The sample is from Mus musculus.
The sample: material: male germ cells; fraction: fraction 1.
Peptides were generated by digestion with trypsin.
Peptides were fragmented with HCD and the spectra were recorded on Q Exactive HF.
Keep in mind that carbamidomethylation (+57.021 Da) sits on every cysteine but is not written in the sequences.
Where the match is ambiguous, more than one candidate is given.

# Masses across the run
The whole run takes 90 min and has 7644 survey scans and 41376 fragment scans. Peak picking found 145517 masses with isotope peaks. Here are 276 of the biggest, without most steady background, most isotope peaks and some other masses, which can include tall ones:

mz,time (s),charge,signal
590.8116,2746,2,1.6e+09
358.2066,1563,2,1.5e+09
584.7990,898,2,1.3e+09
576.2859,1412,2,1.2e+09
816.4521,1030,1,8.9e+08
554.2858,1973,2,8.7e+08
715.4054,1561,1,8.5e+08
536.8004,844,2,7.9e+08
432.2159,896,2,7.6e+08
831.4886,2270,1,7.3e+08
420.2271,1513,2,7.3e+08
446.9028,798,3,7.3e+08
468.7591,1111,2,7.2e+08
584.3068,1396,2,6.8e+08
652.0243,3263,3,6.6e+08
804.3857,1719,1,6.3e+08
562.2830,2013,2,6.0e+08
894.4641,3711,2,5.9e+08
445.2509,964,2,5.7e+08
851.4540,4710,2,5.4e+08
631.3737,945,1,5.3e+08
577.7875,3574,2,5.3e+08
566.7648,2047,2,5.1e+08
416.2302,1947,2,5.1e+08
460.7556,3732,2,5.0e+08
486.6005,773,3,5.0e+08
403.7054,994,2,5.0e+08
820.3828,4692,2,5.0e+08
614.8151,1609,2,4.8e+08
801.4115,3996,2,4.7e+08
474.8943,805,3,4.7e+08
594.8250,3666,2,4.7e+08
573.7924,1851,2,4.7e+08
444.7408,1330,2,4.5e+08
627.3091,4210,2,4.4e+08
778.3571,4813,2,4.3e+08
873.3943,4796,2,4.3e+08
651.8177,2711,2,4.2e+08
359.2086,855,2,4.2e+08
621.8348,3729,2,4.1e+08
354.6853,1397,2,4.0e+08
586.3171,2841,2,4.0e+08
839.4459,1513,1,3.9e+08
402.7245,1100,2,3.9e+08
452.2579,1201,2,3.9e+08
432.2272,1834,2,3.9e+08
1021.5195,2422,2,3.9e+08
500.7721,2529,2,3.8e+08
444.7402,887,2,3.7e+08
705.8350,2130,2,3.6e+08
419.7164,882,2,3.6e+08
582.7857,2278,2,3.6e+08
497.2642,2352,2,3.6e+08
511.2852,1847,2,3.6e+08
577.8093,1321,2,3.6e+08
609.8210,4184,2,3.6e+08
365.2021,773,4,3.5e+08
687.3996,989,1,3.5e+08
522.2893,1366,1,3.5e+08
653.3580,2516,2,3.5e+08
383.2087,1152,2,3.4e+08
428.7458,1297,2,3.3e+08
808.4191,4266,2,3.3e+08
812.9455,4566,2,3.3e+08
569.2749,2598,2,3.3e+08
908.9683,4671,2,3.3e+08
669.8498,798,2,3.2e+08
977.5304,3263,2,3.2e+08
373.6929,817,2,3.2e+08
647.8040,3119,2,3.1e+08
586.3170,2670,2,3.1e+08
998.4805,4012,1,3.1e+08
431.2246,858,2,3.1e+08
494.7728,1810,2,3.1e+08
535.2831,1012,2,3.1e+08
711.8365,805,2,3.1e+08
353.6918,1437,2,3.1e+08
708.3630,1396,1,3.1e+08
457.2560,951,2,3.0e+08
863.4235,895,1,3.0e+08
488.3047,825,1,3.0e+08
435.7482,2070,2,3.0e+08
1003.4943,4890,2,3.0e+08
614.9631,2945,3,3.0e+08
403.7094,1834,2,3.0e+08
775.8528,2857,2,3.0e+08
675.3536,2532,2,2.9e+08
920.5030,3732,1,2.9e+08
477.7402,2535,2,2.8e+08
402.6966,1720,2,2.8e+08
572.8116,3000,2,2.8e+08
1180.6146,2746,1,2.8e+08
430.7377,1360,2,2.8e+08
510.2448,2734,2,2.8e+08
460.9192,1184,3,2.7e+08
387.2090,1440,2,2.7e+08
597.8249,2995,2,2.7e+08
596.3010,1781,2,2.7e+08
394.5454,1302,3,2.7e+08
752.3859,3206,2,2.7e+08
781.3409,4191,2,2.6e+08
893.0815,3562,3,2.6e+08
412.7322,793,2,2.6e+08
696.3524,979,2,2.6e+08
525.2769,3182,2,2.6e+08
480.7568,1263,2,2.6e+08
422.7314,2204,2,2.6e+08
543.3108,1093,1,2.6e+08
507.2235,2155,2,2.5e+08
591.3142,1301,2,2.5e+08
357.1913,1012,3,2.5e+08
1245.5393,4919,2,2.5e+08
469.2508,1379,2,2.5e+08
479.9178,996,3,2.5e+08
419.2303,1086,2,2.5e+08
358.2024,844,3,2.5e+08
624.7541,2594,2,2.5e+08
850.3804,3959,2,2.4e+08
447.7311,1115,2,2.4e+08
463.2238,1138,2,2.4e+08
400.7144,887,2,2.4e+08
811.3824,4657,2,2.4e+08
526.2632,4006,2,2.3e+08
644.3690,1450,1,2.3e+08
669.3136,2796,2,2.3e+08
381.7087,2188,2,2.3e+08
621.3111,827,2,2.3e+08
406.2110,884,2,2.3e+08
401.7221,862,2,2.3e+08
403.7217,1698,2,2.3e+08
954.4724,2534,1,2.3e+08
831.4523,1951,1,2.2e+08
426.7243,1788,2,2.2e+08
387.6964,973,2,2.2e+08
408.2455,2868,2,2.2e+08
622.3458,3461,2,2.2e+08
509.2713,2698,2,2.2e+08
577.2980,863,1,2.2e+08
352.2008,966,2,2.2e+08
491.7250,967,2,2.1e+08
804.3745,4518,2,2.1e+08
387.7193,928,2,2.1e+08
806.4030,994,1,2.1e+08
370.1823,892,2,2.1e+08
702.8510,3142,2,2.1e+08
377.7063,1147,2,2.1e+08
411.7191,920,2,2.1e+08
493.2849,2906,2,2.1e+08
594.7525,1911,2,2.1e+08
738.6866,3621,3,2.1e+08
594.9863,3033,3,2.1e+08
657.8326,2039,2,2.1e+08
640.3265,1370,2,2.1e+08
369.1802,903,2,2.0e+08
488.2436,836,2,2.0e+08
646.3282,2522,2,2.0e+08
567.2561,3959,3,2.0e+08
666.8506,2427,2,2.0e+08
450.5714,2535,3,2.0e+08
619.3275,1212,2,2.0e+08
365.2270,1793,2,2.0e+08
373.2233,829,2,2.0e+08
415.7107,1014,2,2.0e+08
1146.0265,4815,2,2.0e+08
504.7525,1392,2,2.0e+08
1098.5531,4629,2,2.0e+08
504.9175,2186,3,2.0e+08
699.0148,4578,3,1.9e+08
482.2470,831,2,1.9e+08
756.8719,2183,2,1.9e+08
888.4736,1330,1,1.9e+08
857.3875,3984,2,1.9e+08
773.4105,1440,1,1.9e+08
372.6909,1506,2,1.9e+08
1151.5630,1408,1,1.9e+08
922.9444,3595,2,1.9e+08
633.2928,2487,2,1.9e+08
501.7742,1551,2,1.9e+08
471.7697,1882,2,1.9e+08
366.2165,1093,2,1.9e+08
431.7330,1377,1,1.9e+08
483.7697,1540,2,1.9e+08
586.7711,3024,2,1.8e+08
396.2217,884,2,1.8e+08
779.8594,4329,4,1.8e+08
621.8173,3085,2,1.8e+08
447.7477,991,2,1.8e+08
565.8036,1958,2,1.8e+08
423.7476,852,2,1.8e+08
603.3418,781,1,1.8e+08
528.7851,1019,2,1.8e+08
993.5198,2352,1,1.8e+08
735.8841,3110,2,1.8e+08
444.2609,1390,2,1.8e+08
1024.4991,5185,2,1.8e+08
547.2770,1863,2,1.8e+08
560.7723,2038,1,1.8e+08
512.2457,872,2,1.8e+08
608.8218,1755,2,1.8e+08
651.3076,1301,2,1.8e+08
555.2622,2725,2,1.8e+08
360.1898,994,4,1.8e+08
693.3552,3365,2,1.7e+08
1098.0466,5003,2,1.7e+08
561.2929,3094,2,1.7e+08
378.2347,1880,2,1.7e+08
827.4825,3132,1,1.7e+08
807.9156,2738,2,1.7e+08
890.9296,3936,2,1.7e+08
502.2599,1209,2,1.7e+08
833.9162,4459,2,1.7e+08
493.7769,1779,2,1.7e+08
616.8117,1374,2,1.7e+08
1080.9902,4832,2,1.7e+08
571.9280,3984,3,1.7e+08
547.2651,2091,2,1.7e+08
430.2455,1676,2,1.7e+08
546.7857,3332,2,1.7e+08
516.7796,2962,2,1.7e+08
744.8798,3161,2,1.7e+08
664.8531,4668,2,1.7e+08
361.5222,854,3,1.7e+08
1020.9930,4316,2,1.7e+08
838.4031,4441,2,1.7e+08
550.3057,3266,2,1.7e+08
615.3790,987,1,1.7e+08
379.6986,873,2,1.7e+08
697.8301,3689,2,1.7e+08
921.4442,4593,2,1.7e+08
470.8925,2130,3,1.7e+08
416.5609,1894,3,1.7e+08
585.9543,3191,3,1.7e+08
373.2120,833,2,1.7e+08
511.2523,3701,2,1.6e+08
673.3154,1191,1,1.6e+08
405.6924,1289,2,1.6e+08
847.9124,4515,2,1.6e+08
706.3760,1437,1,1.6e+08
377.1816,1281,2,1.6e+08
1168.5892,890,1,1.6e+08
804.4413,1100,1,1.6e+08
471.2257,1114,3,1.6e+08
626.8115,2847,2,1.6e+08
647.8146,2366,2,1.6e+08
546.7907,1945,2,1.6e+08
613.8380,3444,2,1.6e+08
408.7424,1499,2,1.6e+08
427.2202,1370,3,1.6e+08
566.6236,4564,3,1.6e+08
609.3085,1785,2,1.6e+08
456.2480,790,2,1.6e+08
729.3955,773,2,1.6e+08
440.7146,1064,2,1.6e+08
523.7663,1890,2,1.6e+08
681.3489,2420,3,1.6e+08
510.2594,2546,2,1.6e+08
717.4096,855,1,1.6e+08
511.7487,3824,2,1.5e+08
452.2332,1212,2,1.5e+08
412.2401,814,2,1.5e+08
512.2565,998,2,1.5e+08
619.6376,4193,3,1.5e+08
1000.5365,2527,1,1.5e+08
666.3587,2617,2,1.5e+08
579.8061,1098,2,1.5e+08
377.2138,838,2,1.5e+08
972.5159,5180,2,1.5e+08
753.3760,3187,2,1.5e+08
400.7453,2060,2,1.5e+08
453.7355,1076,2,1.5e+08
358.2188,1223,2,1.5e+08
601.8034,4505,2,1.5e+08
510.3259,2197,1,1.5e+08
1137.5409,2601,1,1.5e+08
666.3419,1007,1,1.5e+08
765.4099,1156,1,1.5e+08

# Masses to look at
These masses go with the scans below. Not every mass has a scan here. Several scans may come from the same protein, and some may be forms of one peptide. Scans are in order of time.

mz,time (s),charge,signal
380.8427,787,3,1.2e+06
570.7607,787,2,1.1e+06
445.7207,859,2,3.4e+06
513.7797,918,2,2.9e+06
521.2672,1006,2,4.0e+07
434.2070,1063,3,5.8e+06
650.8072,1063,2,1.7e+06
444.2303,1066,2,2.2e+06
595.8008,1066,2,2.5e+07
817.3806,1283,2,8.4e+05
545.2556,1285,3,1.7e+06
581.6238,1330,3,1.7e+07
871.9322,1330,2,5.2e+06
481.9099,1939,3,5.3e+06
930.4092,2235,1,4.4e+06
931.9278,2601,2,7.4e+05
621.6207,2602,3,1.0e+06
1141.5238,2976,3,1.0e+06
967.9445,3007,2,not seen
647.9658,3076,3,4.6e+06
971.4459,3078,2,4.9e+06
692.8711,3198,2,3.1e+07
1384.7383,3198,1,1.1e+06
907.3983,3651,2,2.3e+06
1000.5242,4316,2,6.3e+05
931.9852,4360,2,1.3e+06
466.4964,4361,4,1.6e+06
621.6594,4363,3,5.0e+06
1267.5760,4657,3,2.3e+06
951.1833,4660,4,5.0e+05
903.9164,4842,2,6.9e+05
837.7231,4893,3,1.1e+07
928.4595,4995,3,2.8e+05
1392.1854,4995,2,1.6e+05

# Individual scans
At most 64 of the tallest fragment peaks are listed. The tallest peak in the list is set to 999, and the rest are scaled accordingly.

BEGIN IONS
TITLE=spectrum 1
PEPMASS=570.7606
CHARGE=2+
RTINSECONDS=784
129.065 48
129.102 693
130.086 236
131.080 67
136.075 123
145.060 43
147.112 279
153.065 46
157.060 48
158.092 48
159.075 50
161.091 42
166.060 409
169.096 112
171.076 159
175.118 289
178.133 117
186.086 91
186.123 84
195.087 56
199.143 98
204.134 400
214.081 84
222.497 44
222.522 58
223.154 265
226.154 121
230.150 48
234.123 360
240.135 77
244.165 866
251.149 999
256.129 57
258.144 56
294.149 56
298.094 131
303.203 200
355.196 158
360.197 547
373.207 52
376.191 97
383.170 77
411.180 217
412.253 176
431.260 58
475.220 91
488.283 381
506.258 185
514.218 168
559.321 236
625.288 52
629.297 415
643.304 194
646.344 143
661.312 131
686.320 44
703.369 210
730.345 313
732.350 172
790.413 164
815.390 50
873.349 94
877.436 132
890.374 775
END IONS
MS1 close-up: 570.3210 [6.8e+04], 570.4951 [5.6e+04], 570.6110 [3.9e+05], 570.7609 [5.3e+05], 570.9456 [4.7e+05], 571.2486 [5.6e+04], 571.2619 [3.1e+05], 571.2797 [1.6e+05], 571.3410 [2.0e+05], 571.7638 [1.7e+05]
Interpreted peaks: y1-NH3 at 158.092, y1 at 175.118, a2 at 223.154, b2 at 251.149, internal TPG at 256.129, y3 at 360.197, b3 at 411.180, y4 at 475.220, y9²⁺ at 514.218, y6 at 629.297, y7 at 730.345, y8-NH3 at 873.349, y8 at 890.374
Sequences that fit:
1. LHCTPGN[+0.9840]GQR, very high
Protein: 2',5'-phosphodiesterase 12 (Pde12, Q3TIU4)

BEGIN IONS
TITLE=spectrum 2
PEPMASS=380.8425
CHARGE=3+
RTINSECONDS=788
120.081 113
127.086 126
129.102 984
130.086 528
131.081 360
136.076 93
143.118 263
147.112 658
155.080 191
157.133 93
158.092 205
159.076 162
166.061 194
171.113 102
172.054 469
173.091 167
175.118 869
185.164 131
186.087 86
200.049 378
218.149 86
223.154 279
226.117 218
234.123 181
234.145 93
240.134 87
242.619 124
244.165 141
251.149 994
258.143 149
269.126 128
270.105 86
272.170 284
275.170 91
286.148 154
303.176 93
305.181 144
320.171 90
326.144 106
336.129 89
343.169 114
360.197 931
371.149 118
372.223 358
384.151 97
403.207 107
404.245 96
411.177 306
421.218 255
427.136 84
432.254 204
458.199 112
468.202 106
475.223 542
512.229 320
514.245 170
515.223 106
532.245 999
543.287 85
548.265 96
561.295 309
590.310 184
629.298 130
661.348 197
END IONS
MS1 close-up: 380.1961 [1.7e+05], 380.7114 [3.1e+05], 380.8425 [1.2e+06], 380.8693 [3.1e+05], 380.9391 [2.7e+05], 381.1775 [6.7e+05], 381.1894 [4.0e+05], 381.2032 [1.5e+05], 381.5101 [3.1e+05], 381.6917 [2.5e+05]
The same neutral mass as scan 1, in a different charge state and at about the same time. The peaks in common include that scan's b2, b3, y1, y3, y4 and y6.
Interpreted peaks: y1-NH3 at 158.092, y1 at 175.118, a2 at 223.154, b2 at 251.149, internal PGN[+0.9840] at 270.105, y2-NH3 at 286.148, y2 at 303.176, y3-NH3 at 343.169, y3 at 360.197, b3 at 411.177, y4-NH3 at 458.199, y4 at 475.223, b4 at 512.229, y5-NH3 at 515.223, y5 at 532.245, y6 at 629.298
Sequences that fit:
1. LHCTPGN[+0.9840]GQR, very high
Protein: 2',5'-phosphodiesterase 12 (Pde12, Q3TIU4)

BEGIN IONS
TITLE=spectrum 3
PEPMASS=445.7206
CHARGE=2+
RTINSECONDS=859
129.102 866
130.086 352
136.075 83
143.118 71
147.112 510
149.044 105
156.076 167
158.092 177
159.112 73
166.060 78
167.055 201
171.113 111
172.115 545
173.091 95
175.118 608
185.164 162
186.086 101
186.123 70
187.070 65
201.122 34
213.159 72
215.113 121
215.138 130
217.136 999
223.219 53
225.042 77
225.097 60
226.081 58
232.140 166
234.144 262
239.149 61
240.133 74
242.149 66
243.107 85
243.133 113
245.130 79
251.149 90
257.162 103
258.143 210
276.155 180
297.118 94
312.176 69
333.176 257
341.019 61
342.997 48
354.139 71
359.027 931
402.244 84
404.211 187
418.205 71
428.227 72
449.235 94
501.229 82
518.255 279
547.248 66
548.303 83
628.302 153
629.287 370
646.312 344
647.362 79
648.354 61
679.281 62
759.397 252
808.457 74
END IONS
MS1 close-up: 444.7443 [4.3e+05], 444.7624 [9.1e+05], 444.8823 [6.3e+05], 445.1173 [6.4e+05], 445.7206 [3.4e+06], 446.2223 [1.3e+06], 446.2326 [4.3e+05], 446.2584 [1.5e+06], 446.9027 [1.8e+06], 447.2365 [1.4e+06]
Interpreted peaks: y1-H2O at 129.102, y1-NH3 at 130.086, y1 at 147.112, a2 at 217.136, internal NAG at 243.107, b2 at 245.130, y2-H2O at 258.143, y2 at 276.155, y3 at 333.176, y4 at 404.211, y5-NH3 at 501.229, y5 at 518.255, y6-H2O at 628.302, y6-NH3 at 629.287, y6 at 646.312, y7 at 759.397
Sequences that fit:
1. MLQNAGEK, very high
Protein: Centromere protein P (Cenpp, Q9CZ92)

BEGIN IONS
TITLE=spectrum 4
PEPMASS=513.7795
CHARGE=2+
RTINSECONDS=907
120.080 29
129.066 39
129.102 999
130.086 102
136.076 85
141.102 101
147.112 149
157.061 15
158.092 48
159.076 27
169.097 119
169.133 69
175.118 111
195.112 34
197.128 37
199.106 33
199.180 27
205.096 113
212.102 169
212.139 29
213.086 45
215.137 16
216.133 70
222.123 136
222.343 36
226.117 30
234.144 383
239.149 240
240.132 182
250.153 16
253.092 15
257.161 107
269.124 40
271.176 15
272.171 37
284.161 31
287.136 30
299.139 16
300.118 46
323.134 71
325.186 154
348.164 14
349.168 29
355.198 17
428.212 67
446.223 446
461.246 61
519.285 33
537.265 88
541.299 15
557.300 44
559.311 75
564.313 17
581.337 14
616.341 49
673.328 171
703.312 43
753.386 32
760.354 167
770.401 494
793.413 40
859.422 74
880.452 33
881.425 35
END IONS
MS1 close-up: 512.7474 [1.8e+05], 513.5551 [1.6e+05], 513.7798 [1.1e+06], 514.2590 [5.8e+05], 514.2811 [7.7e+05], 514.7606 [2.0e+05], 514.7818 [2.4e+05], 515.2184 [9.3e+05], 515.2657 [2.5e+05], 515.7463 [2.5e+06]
Interpreted peaks: y1-H2O at 129.102, y1-NH3 at 130.086, y1 at 147.112, internal PN at 212.102, internal PD at 213.086, y2-H2O at 216.133, b4-NH3²⁺ at 226.117, y2 at 234.144, b2-H2O at 239.149, b2-NH3 at 240.132, b2 at 257.161, internal PDS at 300.118, internal PNL at 325.186, y3 at 349.168, y4-H2O at 428.212, y4 at 446.223, internal PNLPD at 537.265, y5-H2O at 541.299, y5 at 559.311, b5-NH3 at 564.313, b5 at 581.337, y7-NH3 at 753.386, y7 at 770.401, b7 at 793.413, b8 at 880.452, y8-NH3 at 881.425
Sequences that fit:
1. KQPNLPDSK, very high
Protein: ATPase family gene 2 protein homolog A (Afg2a, Q3UMC0)

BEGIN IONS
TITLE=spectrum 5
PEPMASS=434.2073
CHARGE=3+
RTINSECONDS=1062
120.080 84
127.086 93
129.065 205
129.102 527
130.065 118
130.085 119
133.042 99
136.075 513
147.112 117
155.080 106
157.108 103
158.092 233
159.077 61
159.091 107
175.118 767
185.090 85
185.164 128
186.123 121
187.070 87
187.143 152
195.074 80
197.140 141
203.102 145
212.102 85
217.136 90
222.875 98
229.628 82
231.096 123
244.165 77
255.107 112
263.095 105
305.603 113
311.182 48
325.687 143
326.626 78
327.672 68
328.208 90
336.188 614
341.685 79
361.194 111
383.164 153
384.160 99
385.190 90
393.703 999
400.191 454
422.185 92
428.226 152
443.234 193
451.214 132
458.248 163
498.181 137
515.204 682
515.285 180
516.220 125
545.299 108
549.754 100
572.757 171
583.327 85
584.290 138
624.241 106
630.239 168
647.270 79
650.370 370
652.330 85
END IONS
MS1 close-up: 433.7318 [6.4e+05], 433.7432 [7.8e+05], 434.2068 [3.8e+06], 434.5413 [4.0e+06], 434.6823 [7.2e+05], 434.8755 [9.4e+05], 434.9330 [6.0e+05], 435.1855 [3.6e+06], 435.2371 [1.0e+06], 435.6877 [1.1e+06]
Interpreted peaks: y1-H2O at 157.108, y1-NH3 at 158.092, W immonium at 159.091, y1 at 175.118, y3²⁺ at 229.628, internal RGP at 311.182, y5-NH3²⁺ at 327.672, y5²⁺ at 336.188, y2 at 361.194, b4-NH3 at 383.164, y6-NH3²⁺ at 385.190, y6²⁺ at 393.703, b4 at 400.191, b8²⁺ at 422.185, y7²⁺ at 451.214, y3 at 458.248, y10²⁺ at 572.757, b6 at 630.239
Sequences that fit:
1. RGADDDRGPWR, very high
Protein: Eukaryotic translation initiation factor 3 subunit A (Eif3a, P23116)

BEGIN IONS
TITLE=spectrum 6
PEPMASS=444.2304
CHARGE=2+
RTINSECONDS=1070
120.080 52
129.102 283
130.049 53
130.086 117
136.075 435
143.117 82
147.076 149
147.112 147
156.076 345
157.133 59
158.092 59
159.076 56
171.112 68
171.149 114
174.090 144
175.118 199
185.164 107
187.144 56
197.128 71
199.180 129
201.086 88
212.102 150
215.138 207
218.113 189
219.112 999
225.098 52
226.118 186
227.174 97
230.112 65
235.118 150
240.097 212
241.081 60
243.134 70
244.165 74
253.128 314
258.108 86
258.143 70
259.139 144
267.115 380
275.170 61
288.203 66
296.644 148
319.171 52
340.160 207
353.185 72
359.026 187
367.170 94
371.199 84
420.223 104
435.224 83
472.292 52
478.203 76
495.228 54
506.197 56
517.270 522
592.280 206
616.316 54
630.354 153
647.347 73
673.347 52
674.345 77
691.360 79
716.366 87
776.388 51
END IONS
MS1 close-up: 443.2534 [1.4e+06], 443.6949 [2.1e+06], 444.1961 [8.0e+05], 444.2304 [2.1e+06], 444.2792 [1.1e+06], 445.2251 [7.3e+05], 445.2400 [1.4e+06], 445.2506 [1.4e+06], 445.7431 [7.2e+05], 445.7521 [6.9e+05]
Interpreted peaks: y1-NH3 at 158.092, y1 at 175.118, a2 at 230.112, b2-H2O at 240.097, b2-NH3 at 241.081, b2 at 258.108, y5²⁺ at 259.139, y3 at 319.171, y4 at 420.223, precursor-H2O²⁺ at 435.224, y5 at 517.270, y6 at 630.354
Sequences that fit:
1. QELPTGSR, very high
Protein: Kinesin-like protein KIF23 (Kif23, E9Q5G3)

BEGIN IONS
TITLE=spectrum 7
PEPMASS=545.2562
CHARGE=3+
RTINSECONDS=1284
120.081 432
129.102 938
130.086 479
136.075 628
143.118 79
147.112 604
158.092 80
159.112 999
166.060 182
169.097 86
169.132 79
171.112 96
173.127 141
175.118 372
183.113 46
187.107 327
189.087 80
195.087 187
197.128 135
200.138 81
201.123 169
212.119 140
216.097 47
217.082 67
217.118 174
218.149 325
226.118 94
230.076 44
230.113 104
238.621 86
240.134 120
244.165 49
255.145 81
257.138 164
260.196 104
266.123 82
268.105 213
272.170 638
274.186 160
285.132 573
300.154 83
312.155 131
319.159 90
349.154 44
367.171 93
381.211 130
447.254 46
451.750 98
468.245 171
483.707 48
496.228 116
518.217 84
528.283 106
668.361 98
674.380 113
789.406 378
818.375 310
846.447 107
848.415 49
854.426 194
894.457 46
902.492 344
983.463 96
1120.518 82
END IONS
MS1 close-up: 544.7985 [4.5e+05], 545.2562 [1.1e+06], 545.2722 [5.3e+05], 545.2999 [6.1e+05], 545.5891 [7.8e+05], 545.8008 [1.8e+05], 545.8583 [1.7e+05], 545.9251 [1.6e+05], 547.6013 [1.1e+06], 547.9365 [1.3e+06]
Interpreted peaks: F immonium at 120.081, y1-H2O at 129.102, y1-NH3 at 130.086, Y immonium at 136.075, y1 at 147.112, y2-H2O at 200.138, y2-NH3 at 201.123, y2 at 218.149, a2 at 257.138, b2 at 285.132, internal HTQ at 367.171, y3 at 381.211, y4 at 468.245, b8²⁺ at 483.707, b4-H2O at 496.228, b9-H2O²⁺ at 518.217, y6 at 668.361, y8 at 854.426, y9 at 983.463, y10 at 1120.518
Sequences that fit:
1. FHTQHEGESLSYAK, very high
Protein: Nuclear receptor coactivator 2 (Ncoa2, Q61026)

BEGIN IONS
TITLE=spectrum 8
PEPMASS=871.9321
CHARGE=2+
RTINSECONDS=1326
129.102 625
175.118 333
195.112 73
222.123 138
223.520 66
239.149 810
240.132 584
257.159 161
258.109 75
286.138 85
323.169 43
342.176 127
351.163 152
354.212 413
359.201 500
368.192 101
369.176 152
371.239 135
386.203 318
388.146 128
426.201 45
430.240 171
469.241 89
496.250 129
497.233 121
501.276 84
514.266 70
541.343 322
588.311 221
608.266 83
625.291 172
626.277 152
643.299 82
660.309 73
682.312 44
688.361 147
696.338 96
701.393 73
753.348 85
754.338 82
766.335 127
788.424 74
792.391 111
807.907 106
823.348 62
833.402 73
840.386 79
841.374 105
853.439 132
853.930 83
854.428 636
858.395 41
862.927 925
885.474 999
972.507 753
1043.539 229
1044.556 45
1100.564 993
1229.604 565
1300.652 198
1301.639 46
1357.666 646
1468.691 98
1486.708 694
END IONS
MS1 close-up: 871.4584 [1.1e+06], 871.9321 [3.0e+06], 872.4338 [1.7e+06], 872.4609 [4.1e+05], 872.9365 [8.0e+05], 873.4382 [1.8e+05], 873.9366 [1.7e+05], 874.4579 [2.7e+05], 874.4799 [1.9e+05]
Interpreted peaks: y1 at 175.118, b2-H2O at 239.149, b2-NH3 at 240.132, b2 at 257.159, internal EGA at 258.109, y3-NH3 at 342.176, y3 at 359.201, b3-H2O at 368.192, b3-NH3 at 369.176, b3 at 386.203, b4-NH3 at 426.201, y4 at 430.240, b5-H2O at 496.250, b5-NH3 at 497.233, y5 at 501.276, b5 at 514.266, y6 at 588.311, b6-H2O at 625.291, b6-NH3 at 626.277, b6 at 643.299, b7-H2O at 682.312, y7 at 701.393, b8-H2O at 753.348, b8-NH3 at 754.338, y8 at 788.424, y17²⁺ at 807.907, b9-H2O at 840.386, b9-NH3 at 841.374, b9 at 858.395, precursor-H2O²⁺ at 862.927, y9 at 885.474, y10 at 972.507, y11 at 1043.539, y12 at 1100.564, y13 at 1229.604, y14 at 1300.652, y15 at 1357.666, y16-H2O at 1468.691, y16 at 1486.708
Sequences that fit:
1. QKEGAEGASPSLSAAPSR, very high
Protein: ATPase family gene 2 protein homolog A (Afg2a, Q3UMC0)

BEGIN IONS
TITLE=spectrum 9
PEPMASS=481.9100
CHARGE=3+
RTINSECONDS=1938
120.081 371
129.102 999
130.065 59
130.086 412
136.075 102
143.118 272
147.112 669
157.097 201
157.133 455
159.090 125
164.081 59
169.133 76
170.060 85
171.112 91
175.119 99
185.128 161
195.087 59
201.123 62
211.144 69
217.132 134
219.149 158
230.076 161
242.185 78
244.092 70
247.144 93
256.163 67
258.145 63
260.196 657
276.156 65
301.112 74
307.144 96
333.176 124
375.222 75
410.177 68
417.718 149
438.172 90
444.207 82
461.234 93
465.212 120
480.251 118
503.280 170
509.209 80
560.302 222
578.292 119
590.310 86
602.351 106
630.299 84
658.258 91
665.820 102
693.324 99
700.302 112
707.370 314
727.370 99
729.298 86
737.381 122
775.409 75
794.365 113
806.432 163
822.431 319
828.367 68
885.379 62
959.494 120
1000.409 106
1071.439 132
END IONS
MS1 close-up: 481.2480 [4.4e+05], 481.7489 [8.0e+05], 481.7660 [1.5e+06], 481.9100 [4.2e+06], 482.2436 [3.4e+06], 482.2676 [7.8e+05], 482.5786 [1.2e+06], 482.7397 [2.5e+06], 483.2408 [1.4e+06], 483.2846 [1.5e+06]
Interpreted peaks: y1-H2O at 129.102, y1-NH3 at 130.086, Y immonium at 136.075, y1 at 147.112, a2 at 157.133, b2 at 185.128, y2-H2O at 242.185, internal GAD at 244.092, y2 at 260.196, internal AN[+0.9840]N at 301.112, y3 at 375.222, internal N[+0.9840]NAH at 438.172, y9²⁺ at 480.251, y5 at 503.280, y6 at 602.351, y12²⁺ at 630.299, y13²⁺ at 665.820, y8 at 822.431, y9 at 959.494
Sequences that fit:
1. LAN[+0.9840]NAHGYVGADLK, low
2. LANN[+0.9840]AHGYVGADLK, low
Too few site-determining ions to place the modification firmly.
Protein: ATPase family gene 2 protein homolog A (Afg2a, Q3UMC0)

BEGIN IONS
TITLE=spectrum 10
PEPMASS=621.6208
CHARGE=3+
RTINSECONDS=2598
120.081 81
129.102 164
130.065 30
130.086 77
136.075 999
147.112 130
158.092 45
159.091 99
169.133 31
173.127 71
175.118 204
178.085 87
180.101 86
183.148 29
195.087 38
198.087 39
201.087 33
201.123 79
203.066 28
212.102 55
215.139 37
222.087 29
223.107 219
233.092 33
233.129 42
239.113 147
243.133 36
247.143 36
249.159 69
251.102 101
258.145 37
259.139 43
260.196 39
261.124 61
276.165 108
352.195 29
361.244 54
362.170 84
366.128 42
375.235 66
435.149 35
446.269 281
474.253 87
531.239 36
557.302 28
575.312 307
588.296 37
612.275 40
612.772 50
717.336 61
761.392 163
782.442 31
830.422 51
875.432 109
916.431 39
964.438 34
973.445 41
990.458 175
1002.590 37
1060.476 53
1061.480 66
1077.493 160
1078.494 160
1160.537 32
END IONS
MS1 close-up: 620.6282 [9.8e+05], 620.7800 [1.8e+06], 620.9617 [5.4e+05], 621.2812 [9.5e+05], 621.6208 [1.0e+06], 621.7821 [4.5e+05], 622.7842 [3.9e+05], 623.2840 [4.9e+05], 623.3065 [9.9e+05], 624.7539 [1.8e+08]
Interpreted peaks: y1-H2O at 129.102, y1-NH3 at 130.086, Y immonium at 136.075, y1 at 147.112, a2 at 173.127, y3-H2O²⁺ at 180.101, b2 at 201.123, y2-H2O at 258.145, internal SYD at 366.128, y4 at 474.253, y5 at 588.296, y6 at 717.336, y7 at 830.422
Sequences that fit:
1. LSYDHAQSMIENPTEK, high
Protein: DIS3-like exonuclease 2 (Dis3l2, Q8CI75)

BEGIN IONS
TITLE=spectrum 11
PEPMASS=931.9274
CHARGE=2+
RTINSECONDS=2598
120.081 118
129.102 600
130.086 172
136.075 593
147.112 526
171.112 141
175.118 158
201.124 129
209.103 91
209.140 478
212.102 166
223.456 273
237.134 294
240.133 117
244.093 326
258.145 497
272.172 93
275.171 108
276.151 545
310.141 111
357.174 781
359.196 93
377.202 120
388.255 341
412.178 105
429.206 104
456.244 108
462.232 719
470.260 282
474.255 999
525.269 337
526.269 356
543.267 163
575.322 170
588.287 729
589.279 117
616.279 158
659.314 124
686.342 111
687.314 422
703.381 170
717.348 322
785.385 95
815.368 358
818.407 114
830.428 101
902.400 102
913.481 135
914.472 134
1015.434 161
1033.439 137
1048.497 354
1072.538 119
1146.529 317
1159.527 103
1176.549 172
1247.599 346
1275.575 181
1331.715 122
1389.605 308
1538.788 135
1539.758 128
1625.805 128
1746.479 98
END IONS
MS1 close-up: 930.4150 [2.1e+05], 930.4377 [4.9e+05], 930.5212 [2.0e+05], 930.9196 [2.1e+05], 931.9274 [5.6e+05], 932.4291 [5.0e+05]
The same neutral mass as scan 10, in a different charge state and at about the same time. Shared peaks include scan 10's b2, y1, y4, y6 and y7.
Interpreted peaks: y1-H2O at 129.102, y1-NH3 at 130.086, Y immonium at 136.075, y1 at 147.112, b2 at 201.124, internal HA at 209.103, internal NP at 212.102, internal EN at 244.093, y2-H2O at 258.145, y2 at 276.151, internal IEN at 357.174, y3-H2O at 359.196, y3 at 377.202, y4-H2O at 456.244, y4 at 474.255, b5 at 616.279, a6 at 659.314, b6 at 687.314, y6 at 717.348, b7 at 815.368, y7 at 830.428, b8 at 902.400, b9-H2O at 1015.434, b9 at 1033.439, y9 at 1048.497, b10 at 1146.529, y10-NH3 at 1159.527, y10 at 1176.549, y11 at 1247.599, b11 at 1275.575, b12 at 1389.605
Sequences that fit:
1. LSYDHAQSMIENPTEK, very high
Protein: DIS3-like exonuclease 2 (Dis3l2, Q8CI75)

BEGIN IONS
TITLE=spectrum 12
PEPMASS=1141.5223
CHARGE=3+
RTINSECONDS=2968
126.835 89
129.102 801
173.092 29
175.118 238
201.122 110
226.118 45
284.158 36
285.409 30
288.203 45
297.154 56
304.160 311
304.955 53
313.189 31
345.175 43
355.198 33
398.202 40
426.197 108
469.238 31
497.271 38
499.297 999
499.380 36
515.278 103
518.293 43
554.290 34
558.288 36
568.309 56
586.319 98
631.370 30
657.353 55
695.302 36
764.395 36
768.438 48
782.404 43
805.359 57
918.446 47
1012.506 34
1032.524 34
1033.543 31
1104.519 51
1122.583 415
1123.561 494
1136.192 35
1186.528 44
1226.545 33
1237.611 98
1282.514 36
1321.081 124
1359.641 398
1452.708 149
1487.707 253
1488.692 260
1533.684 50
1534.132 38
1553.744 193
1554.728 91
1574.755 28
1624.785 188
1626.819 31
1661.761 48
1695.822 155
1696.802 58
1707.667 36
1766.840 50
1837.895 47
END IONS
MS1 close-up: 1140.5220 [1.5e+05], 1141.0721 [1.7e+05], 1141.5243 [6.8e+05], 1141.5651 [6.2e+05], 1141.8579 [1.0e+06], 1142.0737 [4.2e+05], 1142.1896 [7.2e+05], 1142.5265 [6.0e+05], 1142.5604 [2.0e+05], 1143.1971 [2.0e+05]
Interpreted peaks: y1 at 175.118, a2 at 201.122, internal PGA at 226.118, internal PGAA at 297.154, y2 at 304.160, internal PGAAE at 426.197, b8-H2O at 764.395, b8 at 782.404, y7 at 805.359, y8 at 918.446, y9 at 1104.519, y23²⁺ at 1186.528, y26²⁺ at 1321.081, y12 at 1359.641, y13 at 1487.707, y31²⁺ at 1533.684, y14 at 1574.755, y15 at 1661.761
Sequences that fit:
1. EVKPGAAEPGDSGPASSSHSSQPSAWIETGVDER, high
Protein: 2',5'-phosphodiesterase 12 (Pde12, Q3TIU4)
Probable second peptide in the scan: VTTAAAAAATSQDPEQHLTELR, charge 2, m/z 1141.07; its peaks: y2 at 288.203, b6 at 515.278, y4 at 518.293, b7 at 586.319, y5 at 631.370, b8 at 657.353, y9 at 1122.583, y10 at 1237.611, y13 at 1553.744, y14 at 1624.785, y15 at 1695.822, y17 at 1837.895

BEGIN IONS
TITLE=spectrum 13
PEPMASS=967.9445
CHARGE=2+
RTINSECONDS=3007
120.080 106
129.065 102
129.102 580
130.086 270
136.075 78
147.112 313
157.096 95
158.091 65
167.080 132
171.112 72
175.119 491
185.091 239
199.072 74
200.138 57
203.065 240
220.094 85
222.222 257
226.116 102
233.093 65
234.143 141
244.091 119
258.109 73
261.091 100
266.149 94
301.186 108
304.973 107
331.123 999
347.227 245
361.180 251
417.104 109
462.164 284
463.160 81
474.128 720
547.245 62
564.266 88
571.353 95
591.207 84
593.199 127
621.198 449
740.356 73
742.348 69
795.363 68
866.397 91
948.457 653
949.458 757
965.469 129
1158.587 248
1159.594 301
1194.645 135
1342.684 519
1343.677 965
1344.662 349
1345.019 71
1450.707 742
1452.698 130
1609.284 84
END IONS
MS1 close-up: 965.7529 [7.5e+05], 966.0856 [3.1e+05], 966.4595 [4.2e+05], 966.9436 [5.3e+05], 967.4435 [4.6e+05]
Interpreted peaks: y1-H2O at 129.102, y1-NH3 at 130.086, y1 at 147.112, b2 at 203.065, b3 at 331.123, b4 at 462.164, y5 at 564.266, b5 at 591.207, y9 at 948.457, y9 isotope at 949.458, y11 at 1158.587, y11 isotope at 1159.594, y13 at 1342.684, y13 isotope at 1343.677
Sequences that fit:
1. SDQMEPSPLPSSLSDTNK with an M+2 precursor, high
Protein: Nuclear receptor coactivator 2 (Ncoa2, Q61026)

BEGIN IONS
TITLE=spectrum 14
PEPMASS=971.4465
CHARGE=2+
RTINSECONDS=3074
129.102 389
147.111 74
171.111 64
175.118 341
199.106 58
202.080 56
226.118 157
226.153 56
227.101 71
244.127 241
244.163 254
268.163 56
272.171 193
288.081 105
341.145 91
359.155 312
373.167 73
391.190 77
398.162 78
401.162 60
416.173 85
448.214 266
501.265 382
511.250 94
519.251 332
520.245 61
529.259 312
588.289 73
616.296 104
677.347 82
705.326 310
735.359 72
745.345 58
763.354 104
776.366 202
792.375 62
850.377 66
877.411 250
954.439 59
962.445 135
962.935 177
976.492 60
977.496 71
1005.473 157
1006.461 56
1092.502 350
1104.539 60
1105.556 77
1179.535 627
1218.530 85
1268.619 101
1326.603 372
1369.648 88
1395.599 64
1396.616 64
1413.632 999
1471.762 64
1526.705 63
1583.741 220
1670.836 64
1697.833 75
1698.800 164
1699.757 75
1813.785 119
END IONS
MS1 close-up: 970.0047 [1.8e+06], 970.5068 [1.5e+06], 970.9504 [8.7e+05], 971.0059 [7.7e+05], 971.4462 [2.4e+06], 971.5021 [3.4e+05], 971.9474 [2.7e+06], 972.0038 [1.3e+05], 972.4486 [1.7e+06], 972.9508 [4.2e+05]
Interpreted peaks: internal GI at 171.111, y1 at 175.118, b2-H2O at 226.118, b2-NH3 at 227.101, b2 at 244.127, internal DDG at 288.081, b3-H2O at 341.145, b3 at 359.155, y3 at 391.190, b4-H2O at 398.162, b4 at 416.173, y4 at 448.214, a5 at 501.265, b5-H2O at 511.250, y5 at 519.251, b5 at 529.259, b6 at 616.296, y6 at 705.326, b7-H2O at 745.345, b7 at 763.354, y7 at 776.366, y15²⁺ at 792.375, y8 at 877.411, precursor-H2O²⁺ at 962.445, precursor-NH3²⁺ at 962.935, y9 at 1005.473, y10 at 1092.502, y11 at 1179.535, y12 at 1326.603, y13-NH3 at 1396.616, y13 at 1413.632, y14 at 1526.705, y15 at 1583.741, y17 at 1813.785
Sequences that fit:
1. KDDGISFSSQTAWAGSER, very high
Protein: Eukaryotic translation initiation factor 2 subunit 2 (Eif2s2, Q99L45)

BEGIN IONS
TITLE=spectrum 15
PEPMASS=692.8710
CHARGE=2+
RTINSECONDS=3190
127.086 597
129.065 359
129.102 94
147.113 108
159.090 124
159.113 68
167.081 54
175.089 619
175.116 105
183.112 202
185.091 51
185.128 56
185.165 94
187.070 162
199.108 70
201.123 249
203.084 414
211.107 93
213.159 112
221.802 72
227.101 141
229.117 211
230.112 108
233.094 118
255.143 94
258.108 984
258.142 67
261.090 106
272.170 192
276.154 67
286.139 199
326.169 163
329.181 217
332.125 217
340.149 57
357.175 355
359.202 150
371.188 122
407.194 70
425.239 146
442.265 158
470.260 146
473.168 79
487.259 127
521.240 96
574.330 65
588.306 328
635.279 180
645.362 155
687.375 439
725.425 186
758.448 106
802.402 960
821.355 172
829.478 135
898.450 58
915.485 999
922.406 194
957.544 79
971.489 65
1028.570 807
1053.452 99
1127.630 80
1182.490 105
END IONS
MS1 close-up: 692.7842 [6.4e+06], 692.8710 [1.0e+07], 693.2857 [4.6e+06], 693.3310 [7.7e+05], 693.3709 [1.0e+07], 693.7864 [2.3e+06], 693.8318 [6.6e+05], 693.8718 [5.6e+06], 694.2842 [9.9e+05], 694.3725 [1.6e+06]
Interpreted peaks: b2 at 129.065, internal SP-H2O at 167.081, y1 at 175.116, internal VT-H2O at 183.112, internal SP at 185.091, internal VL-CO at 185.165, internal GE at 187.070, internal VT at 201.123, internal EV-H2O at 211.107, internal VL at 213.159, internal EV at 229.117, a3 at 230.112, y2-NH3 at 255.143, b3 at 258.108, y2 at 272.170, internal GEV at 286.139, a4 at 329.181, b4 at 357.175, y3 at 359.202, a5 at 442.265, b5 at 470.260, y4 at 487.259, y5 at 588.306, y6 at 687.375, y7 at 802.402, y8-NH3 at 898.450, y8 at 915.485, y9 at 1028.570, y10 at 1127.630
Sequences that fit:
1. AGEVLLDVTQSPR, very high
Protein: ATPase family gene 2 protein homolog A (Afg2a, Q3UMC0)
Probable second peptide in the scan: AMEMTWNNMEK, charge 2, m/z 692.79; its peaks: y1 at 147.113, b2 at 203.084, y2 at 276.154, b3 at 332.125, y3 at 407.194, y4 at 521.240, y5 at 635.279, y6 at 821.355, y7 at 922.406, y9 at 1182.490

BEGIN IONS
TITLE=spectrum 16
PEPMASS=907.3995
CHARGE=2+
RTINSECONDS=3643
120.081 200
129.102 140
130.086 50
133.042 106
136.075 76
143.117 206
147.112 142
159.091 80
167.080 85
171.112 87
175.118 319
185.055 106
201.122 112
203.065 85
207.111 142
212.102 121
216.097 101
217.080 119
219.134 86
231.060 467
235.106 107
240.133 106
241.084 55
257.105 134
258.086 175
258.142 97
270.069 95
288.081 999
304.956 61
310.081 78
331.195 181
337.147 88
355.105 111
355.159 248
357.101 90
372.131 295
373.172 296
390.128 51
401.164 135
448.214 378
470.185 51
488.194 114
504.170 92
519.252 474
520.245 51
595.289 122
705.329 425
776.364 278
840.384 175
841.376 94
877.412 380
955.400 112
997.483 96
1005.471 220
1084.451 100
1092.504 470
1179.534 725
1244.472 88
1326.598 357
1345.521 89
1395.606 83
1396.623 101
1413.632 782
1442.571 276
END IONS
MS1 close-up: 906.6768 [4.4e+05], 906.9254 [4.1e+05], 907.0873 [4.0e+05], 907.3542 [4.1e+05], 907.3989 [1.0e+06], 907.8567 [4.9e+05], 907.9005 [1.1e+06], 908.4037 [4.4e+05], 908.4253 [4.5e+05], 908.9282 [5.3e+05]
Against scan 14, this peptide measures about 128.09 Da lighter. Recurring here: scan 14's y6, y7, y8, y9, y10, y11, y12 and y13. Moved by the same mass: scan 14's b3 to 231.060 (b2 here), b4 to 288.081 (b3 here), b5 to 401.164 (b4 here), b6 to 488.194 (b5 here).
Interpreted peaks: F immonium at 120.081, internal GI-CO at 143.117, W immonium at 159.091, internal GI at 171.112, y1 at 175.118, internal IS at 201.122, a2 at 203.065, internal SF-CO at 207.111, internal SQ at 216.097, internal SE at 217.080, b2 at 231.060, internal SF at 235.106, internal GIS-H2O at 240.133, internal GIS at 258.142, b3-H2O at 270.069, b3 at 288.081, a4 at 373.172, b4 at 401.164, y4 at 448.214, b5-H2O at 470.185, b5 at 488.194, y5 at 519.252, y6 at 705.329, y7 at 776.364, y16-NH3²⁺ at 841.376, y8 at 877.412, y9 at 1005.471, y10 at 1092.504, y11 at 1179.534, y12 at 1326.598, y13 at 1413.632
Sequences that fit:
1. DDGISFSSQTAWAGSER, very high
Protein: Eukaryotic translation initiation factor 2 subunit 2 (Eif2s2, Q99L45)

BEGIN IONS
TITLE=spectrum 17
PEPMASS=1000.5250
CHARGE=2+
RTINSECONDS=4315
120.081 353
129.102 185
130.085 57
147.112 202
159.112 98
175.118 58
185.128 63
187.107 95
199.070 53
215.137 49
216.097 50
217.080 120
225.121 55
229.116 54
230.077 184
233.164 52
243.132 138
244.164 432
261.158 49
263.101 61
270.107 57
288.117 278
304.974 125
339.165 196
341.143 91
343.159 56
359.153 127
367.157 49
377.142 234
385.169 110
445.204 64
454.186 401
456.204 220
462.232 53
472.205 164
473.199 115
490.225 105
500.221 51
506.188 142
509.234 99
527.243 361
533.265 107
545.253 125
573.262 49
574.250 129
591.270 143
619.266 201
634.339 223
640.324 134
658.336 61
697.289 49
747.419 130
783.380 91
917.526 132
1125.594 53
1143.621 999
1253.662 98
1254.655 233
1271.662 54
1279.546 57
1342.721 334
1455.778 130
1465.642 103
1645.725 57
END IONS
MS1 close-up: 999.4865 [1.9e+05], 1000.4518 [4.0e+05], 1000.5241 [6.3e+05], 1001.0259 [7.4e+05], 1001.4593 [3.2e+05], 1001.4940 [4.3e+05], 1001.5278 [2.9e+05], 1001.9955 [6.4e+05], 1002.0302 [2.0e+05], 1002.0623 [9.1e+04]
Interpreted peaks: y1-H2O at 129.102, y1-NH3 at 130.085, y1 at 147.112, a2 at 159.112, internal AL at 185.128, b2 at 187.107, internal SE-H2O at 199.070, internal TL at 215.137, internal SE at 217.080, internal SEA-H2O at 270.107, internal SEA at 288.117, internal SEAA at 359.153, b4-H2O at 385.169, b5-H2O at 456.204, b6-H2O at 527.243, b6 at 545.253, y6 at 634.339, b7-H2O at 640.324, b7 at 658.336, y7 at 747.419, y9 at 917.526, y11-H2O at 1125.594, y11 at 1143.621, y12-H2O at 1253.662, y12-NH3 at 1254.655, y12 at 1271.662, y13 at 1342.721, y14 at 1455.778
Sequences that fit:
1. SVSEAALAQPEGLLGTDTLK, high
Protein: Hormone-sensitive lipase (Lipe, P54310)

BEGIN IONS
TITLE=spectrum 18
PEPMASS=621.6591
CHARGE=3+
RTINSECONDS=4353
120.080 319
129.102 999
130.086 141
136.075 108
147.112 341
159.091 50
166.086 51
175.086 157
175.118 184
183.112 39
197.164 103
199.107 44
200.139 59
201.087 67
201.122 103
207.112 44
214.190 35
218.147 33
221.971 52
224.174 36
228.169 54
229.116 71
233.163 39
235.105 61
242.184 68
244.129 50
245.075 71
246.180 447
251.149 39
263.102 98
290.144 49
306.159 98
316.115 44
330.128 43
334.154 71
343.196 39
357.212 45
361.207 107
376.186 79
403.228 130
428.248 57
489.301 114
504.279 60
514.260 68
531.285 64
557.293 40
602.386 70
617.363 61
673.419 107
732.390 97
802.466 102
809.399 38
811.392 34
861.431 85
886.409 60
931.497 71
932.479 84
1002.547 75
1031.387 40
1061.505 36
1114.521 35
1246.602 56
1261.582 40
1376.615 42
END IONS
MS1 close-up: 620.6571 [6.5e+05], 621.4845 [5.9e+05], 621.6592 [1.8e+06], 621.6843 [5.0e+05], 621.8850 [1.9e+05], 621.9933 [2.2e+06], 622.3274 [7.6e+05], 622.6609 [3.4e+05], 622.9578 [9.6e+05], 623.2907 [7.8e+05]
Interpreted peaks: F immonium at 120.080, y1-H2O at 129.102, y1-NH3 at 130.086, y1 at 147.112, internal EA at 201.087, internal DI-CO at 201.122, a2 at 214.190, b2-H2O at 224.174, y2-H2O at 228.169, internal DI at 229.116, internal FD-CO at 235.105, b2 at 242.184, b4-NH3²⁺ at 244.129, internal DE at 245.075, y2 at 246.180, internal FD at 263.102, internal DEA at 316.115, internal EAE at 330.128, y3-H2O at 343.196, internal IKD at 357.212, y3 at 361.207, internal IFD at 376.186, internal AIKD at 428.248, y4 at 489.301, b4 at 504.279, y10-H2O²⁺ at 557.293, y5 at 602.386, b5 at 617.363, y6 at 673.419, b6 at 732.390, y7 at 802.466, b14²⁺ at 809.399, y14²⁺ at 811.392, b7 at 861.431, y8 at 931.497, b8 at 932.479, y9 at 1002.547, b9 at 1061.505, y11 at 1246.602, b11 at 1261.582
Sequences that fit:
1. KIFDIDEAEEAIKDVK, very high
Protein: Eukaryotic translation initiation factor 2 subunit 2 (Eif2s2, Q99L45)

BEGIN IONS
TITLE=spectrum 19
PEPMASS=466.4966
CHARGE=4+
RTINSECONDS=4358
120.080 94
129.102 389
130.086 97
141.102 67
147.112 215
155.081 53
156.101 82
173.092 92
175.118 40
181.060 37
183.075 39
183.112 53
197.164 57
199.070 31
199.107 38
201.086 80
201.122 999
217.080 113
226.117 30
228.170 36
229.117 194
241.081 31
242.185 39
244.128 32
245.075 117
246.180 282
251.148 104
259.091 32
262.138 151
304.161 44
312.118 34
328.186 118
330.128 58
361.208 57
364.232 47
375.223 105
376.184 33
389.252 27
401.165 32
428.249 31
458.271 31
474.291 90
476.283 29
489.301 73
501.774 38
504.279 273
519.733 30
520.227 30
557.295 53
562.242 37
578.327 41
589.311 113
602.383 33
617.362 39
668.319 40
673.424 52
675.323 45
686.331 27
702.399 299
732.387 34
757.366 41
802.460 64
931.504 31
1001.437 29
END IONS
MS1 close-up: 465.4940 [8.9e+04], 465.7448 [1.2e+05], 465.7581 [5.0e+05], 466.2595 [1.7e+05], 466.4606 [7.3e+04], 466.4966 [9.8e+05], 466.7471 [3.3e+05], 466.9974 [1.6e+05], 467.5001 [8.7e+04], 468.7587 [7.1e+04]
The same neutral mass as scan 18, at another charge and at about the same time. Recurring here: that scan's y1, y2, y3, y4, y5, y6, y7 and y8.
Interpreted peaks: F immonium at 120.080, y1-H2O at 129.102, y1-NH3 at 130.086, y1 at 147.112, y2-H2O at 228.170, b2 at 242.185, b4-NH3²⁺ at 244.128, y2 at 246.180, internal EAE-H2O at 312.118, internal EAE at 330.128, y3 at 361.208, internal IFD at 376.184, b3 at 389.252, internal AEEA at 401.165, internal AIKD at 428.249, a4 at 476.283, y4 at 489.301, y9²⁺ at 501.774, b4 at 504.279, y10-H2O²⁺ at 557.295, y5 at 602.383, b5 at 617.362, y6 at 673.424, b6 at 732.387, y7 at 802.460, y8 at 931.504
Sequences that fit:
1. KIFDIDEAEEAIKDVK, very high
Protein: Eukaryotic translation initiation factor 2 subunit 2 (Eif2s2, Q99L45)

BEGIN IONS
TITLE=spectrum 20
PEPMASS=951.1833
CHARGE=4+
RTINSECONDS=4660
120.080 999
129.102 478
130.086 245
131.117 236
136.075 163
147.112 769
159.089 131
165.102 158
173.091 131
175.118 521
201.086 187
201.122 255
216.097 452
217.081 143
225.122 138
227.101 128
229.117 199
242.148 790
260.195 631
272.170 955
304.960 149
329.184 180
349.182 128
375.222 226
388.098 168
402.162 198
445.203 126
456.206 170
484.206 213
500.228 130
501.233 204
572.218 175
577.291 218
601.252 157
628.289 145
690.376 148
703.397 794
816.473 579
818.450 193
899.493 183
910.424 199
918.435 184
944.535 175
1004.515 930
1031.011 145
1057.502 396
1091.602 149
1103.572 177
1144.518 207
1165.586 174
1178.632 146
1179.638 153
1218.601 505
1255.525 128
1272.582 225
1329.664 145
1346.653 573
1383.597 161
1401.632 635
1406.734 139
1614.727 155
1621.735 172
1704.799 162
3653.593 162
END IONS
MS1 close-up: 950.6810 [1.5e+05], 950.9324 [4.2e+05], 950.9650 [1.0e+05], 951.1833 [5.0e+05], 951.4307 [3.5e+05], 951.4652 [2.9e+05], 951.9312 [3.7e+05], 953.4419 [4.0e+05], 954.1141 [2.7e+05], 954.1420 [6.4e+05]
Interpreted peaks: F immonium at 120.080, y1-H2O at 129.102, y1-NH3 at 130.086, y1 at 147.112, internal ASG at 216.097, b2-NH3 at 225.122, b2 at 242.148, y2 at 260.195, b3 at 329.184, y3 at 375.222, b7-NH3 at 628.289, y6 at 703.397, y7 at 816.473, y8 at 944.535, y9 at 1091.602, y10 at 1178.632, y10 isotope at 1179.638, y12 at 1406.734, b35 at 3653.593
Sequences that fit:
1. LQSASGTDAQGMASEHSSMESSDVDLSFQLSQLDLK with an M+2 precursor, high
Protein: ATPase family gene 2 protein homolog A (Afg2a, Q3UMC0)

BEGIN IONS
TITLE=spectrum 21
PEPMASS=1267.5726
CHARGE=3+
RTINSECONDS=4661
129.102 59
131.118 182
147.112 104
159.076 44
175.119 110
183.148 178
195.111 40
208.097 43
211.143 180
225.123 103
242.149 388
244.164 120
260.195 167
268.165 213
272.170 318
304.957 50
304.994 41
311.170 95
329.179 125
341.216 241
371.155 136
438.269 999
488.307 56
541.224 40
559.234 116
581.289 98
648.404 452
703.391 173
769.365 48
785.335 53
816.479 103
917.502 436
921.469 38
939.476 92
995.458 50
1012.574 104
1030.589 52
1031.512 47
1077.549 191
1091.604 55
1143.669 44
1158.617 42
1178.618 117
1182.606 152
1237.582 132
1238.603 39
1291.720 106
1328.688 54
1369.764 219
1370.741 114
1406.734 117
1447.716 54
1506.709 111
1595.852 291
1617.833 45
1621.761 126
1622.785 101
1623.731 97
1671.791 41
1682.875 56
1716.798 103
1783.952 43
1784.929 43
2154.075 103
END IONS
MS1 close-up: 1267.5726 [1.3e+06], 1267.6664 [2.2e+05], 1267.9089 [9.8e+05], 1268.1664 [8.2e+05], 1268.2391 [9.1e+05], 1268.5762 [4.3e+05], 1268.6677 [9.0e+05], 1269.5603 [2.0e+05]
Interpreted peaks: y1-H2O at 129.102, y1 at 147.112, b2-NH3 at 225.123, b2 at 242.149, y2 at 260.195, b3-H2O at 311.170, b3 at 329.179, y4 at 488.307, y6 at 703.391, y7 at 816.479, y9 at 1091.604, y11 at 1291.720, y12 at 1406.734
Sequences that fit:
1. LQSASGTDAQGMASEHSSMESSDVDLSFQLSQLDLK with an M+1 precursor, high
Protein: ATPase family gene 2 protein homolog A (Afg2a, Q3UMC0)

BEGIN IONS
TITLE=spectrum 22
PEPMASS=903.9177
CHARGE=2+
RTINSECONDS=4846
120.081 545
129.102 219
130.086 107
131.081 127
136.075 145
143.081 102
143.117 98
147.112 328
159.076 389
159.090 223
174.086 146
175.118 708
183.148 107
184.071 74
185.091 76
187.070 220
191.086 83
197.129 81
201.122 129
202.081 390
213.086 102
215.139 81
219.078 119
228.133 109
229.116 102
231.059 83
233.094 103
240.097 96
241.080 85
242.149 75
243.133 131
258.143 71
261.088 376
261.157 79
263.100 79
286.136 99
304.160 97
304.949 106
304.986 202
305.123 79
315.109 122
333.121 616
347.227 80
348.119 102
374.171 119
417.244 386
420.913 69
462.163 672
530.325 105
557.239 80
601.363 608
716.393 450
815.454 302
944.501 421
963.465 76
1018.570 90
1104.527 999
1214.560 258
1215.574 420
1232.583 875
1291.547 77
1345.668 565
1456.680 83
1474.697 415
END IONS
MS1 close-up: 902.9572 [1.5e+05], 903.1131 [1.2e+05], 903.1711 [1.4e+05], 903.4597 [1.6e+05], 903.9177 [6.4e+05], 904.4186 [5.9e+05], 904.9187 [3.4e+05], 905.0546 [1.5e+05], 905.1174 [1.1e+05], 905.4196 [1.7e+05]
Interpreted peaks: internal DA-CO at 159.076, a2 at 174.086, y1 at 175.118, b2-H2O at 184.071, internal DA at 187.070, internal SM-CO at 191.086, internal EV-CO at 201.122, b2 at 202.081, internal EI-CO at 215.139, internal SM at 219.078, internal EV at 229.116, internal ME-CO at 233.094, internal IQ at 242.149, internal EI at 243.133, internal ME at 261.088, internal VDA at 286.136, y2 at 304.160, a3 at 305.123, b3-H2O at 315.109, b3 at 333.121, internal SME at 348.119, internal MEI at 374.171, y3 at 417.244, b4 at 462.163, y4 at 530.325, b5-H2O at 557.239, y5 at 601.363, y6 at 716.393, y7 at 815.454, y8 at 944.501, y9 at 1104.527, y10-NH3 at 1215.574, y10 at 1232.583, y11 at 1345.668, y12 at 1474.697
Sequences that fit:
1. NSMEIQCEVDALLER, very high
Protein: Kinesin-like protein KIF23 (Kif23, E9Q5G3)

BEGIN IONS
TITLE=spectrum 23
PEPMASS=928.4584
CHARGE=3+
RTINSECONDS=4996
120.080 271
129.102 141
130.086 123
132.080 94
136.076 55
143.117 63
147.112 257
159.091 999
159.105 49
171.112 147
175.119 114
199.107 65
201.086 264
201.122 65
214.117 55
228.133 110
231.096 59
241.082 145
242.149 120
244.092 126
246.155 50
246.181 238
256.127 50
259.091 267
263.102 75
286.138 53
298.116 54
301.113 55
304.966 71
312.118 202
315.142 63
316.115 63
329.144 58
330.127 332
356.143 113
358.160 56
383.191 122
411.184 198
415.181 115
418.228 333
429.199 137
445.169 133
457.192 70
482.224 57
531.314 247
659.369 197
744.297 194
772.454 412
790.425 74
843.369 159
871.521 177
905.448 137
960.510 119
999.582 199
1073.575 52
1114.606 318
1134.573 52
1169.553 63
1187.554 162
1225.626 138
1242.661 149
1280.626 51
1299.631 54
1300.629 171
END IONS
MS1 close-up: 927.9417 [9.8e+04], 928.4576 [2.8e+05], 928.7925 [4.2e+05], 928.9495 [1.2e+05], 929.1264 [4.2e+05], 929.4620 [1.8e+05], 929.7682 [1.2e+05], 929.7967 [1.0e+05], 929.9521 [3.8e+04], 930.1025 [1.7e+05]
Interpreted peaks: y1-H2O at 129.102, y1-NH3 at 130.086, internal AV-CO at 143.117, y1 at 147.112, W immonium at 159.091, internal AV at 171.112, internal EA at 201.086, internal NV at 214.117, internal LN at 228.133, a2 at 231.096, b2-H2O at 241.082, internal LQ at 242.149, internal QD at 244.092, y2 at 246.181, b2 at 259.091, internal VDA at 286.138, internal QDG at 301.113, b3-H2O at 312.118, internal WQ at 315.142, internal AED at 316.115, internal NVD at 329.144, b3 at 330.127, b4-H2O at 411.184, internal VAED at 415.181, y4 at 418.228, b4 at 429.199, b5-H2O at 482.224, y5 at 531.314, y6 at 659.369, b7 at 744.297, y7 at 772.454, b8 at 843.369, y8 at 871.521, y17-H2O²⁺ at 905.448, y10 at 999.582, y11 at 1114.606, b11 at 1169.553, y12-NH3 at 1225.626, y12 at 1242.661
Sequences that fit:
1. EEAVAEDVLNVDAWQDGAVLQIGDVK, very high
Protein: 2',5'-phosphodiesterase 12 (Pde12, Q3TIU4)

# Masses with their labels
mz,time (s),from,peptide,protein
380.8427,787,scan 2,LHCTPGN[+0.9840]GQR,Pde12
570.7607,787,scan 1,LHCTPGN[+0.9840]GQR,Pde12
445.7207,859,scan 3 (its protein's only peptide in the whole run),MLQNAGEK,Cenpp (rests on one peptide)
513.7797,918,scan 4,KQPNLPDSK,Afg2a
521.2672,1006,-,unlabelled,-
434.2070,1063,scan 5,RGADDDRGPWR,Eif3a
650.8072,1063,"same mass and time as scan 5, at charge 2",RGADDDRGPWR,Eif3a
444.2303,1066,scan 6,QELPTGSR,Kif23
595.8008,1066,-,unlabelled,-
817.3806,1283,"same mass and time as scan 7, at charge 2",FHTQHEGESLSYAK,Ncoa2
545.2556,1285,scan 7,FHTQHEGESLSYAK,Ncoa2
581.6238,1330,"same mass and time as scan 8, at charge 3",QKEGAEGASPSLSAAPSR,Afg2a
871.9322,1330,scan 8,QKEGAEGASPSLSAAPSR,Afg2a
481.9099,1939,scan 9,LAN[+0.9840]NAHGYVGADLK (site uncertain),Afg2a
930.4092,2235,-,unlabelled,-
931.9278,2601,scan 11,LSYDHAQSMIENPTEK,Dis3l2
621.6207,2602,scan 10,LSYDHAQSMIENPTEK,Dis3l2
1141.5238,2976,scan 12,EVKPGAAEPGDSGPASSSHSSQPSAWIETGVDER,Pde12
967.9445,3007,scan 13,SDQMEPSPLPSSLSDTNK with an M+2 precursor,Ncoa2
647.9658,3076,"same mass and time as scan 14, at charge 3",KDDGISFSSQTAWAGSER,Eif2s2
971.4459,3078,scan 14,KDDGISFSSQTAWAGSER,Eif2s2
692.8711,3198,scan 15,AGEVLLDVTQSPR,Afg2a
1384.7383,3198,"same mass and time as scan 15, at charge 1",AGEVLLDVTQSPR,Afg2a
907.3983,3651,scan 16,DDGISFSSQTAWAGSER,Eif2s2
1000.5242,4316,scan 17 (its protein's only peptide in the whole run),SVSEAALAQPEGLLGTDTLK,Lipe (rests on one peptide)
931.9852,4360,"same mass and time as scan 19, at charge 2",KIFDIDEAEEAIKDVK,Eif2s2
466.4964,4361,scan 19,KIFDIDEAEEAIKDVK,Eif2s2
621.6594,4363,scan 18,KIFDIDEAEEAIKDVK,Eif2s2
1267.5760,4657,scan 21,LQSASGTDAQGMASEHSSMESSDVDLSFQLSQLDLK with an M+1 precursor,Afg2a
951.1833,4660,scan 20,LQSASGTDAQGMASEHSSMESSDVDLSFQLSQLDLK with an M+2 precursor,Afg2a
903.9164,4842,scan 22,NSMEIQCEVDALLER,Kif23
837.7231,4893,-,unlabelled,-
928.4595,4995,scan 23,EEAVAEDVLNVDAWQDGAVLQIGDVK,Pde12
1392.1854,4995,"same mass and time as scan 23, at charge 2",EEAVAEDVLNVDAWQDGAVLQIGDVK,Pde12

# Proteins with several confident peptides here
- Scans 1, 2, 12 and 23: 3 peptides of 2',5'-phosphodiesterase 12 (Pde12, Q3TIU4). These scans cover residues 128-153, 199-232 and 247-256 of its 608 residues.
- Scans 4, 8, 9, 15, 20 and 21: 5 peptides of ATPase family gene 2 protein homolog A (Afg2a, Q3UMC0). These scans cover residues 10-27, 205-240, 263-275, 552-565 and 582-590 of its 893 residues.
- Scans 6 and 22: 2 peptides of Kinesin-like protein KIF23 (Kif23, E9Q5G3). These scans cover residues 159-173 and 893-900 of its 953 residues.
- Scans 7 and 13: 2 peptides of Nuclear receptor coactivator 2 (Ncoa2, Q61026). These scans cover residues 307-320 and 649-666 of its 1462 residues.
- Scans 14, 16, 18 and 19: 3 peptides of Eukaryotic translation initiation factor 2 subunit 2 (Eif2s2, Q99L45). These scans cover residues 87-102 and 153-170 of its 331 residues.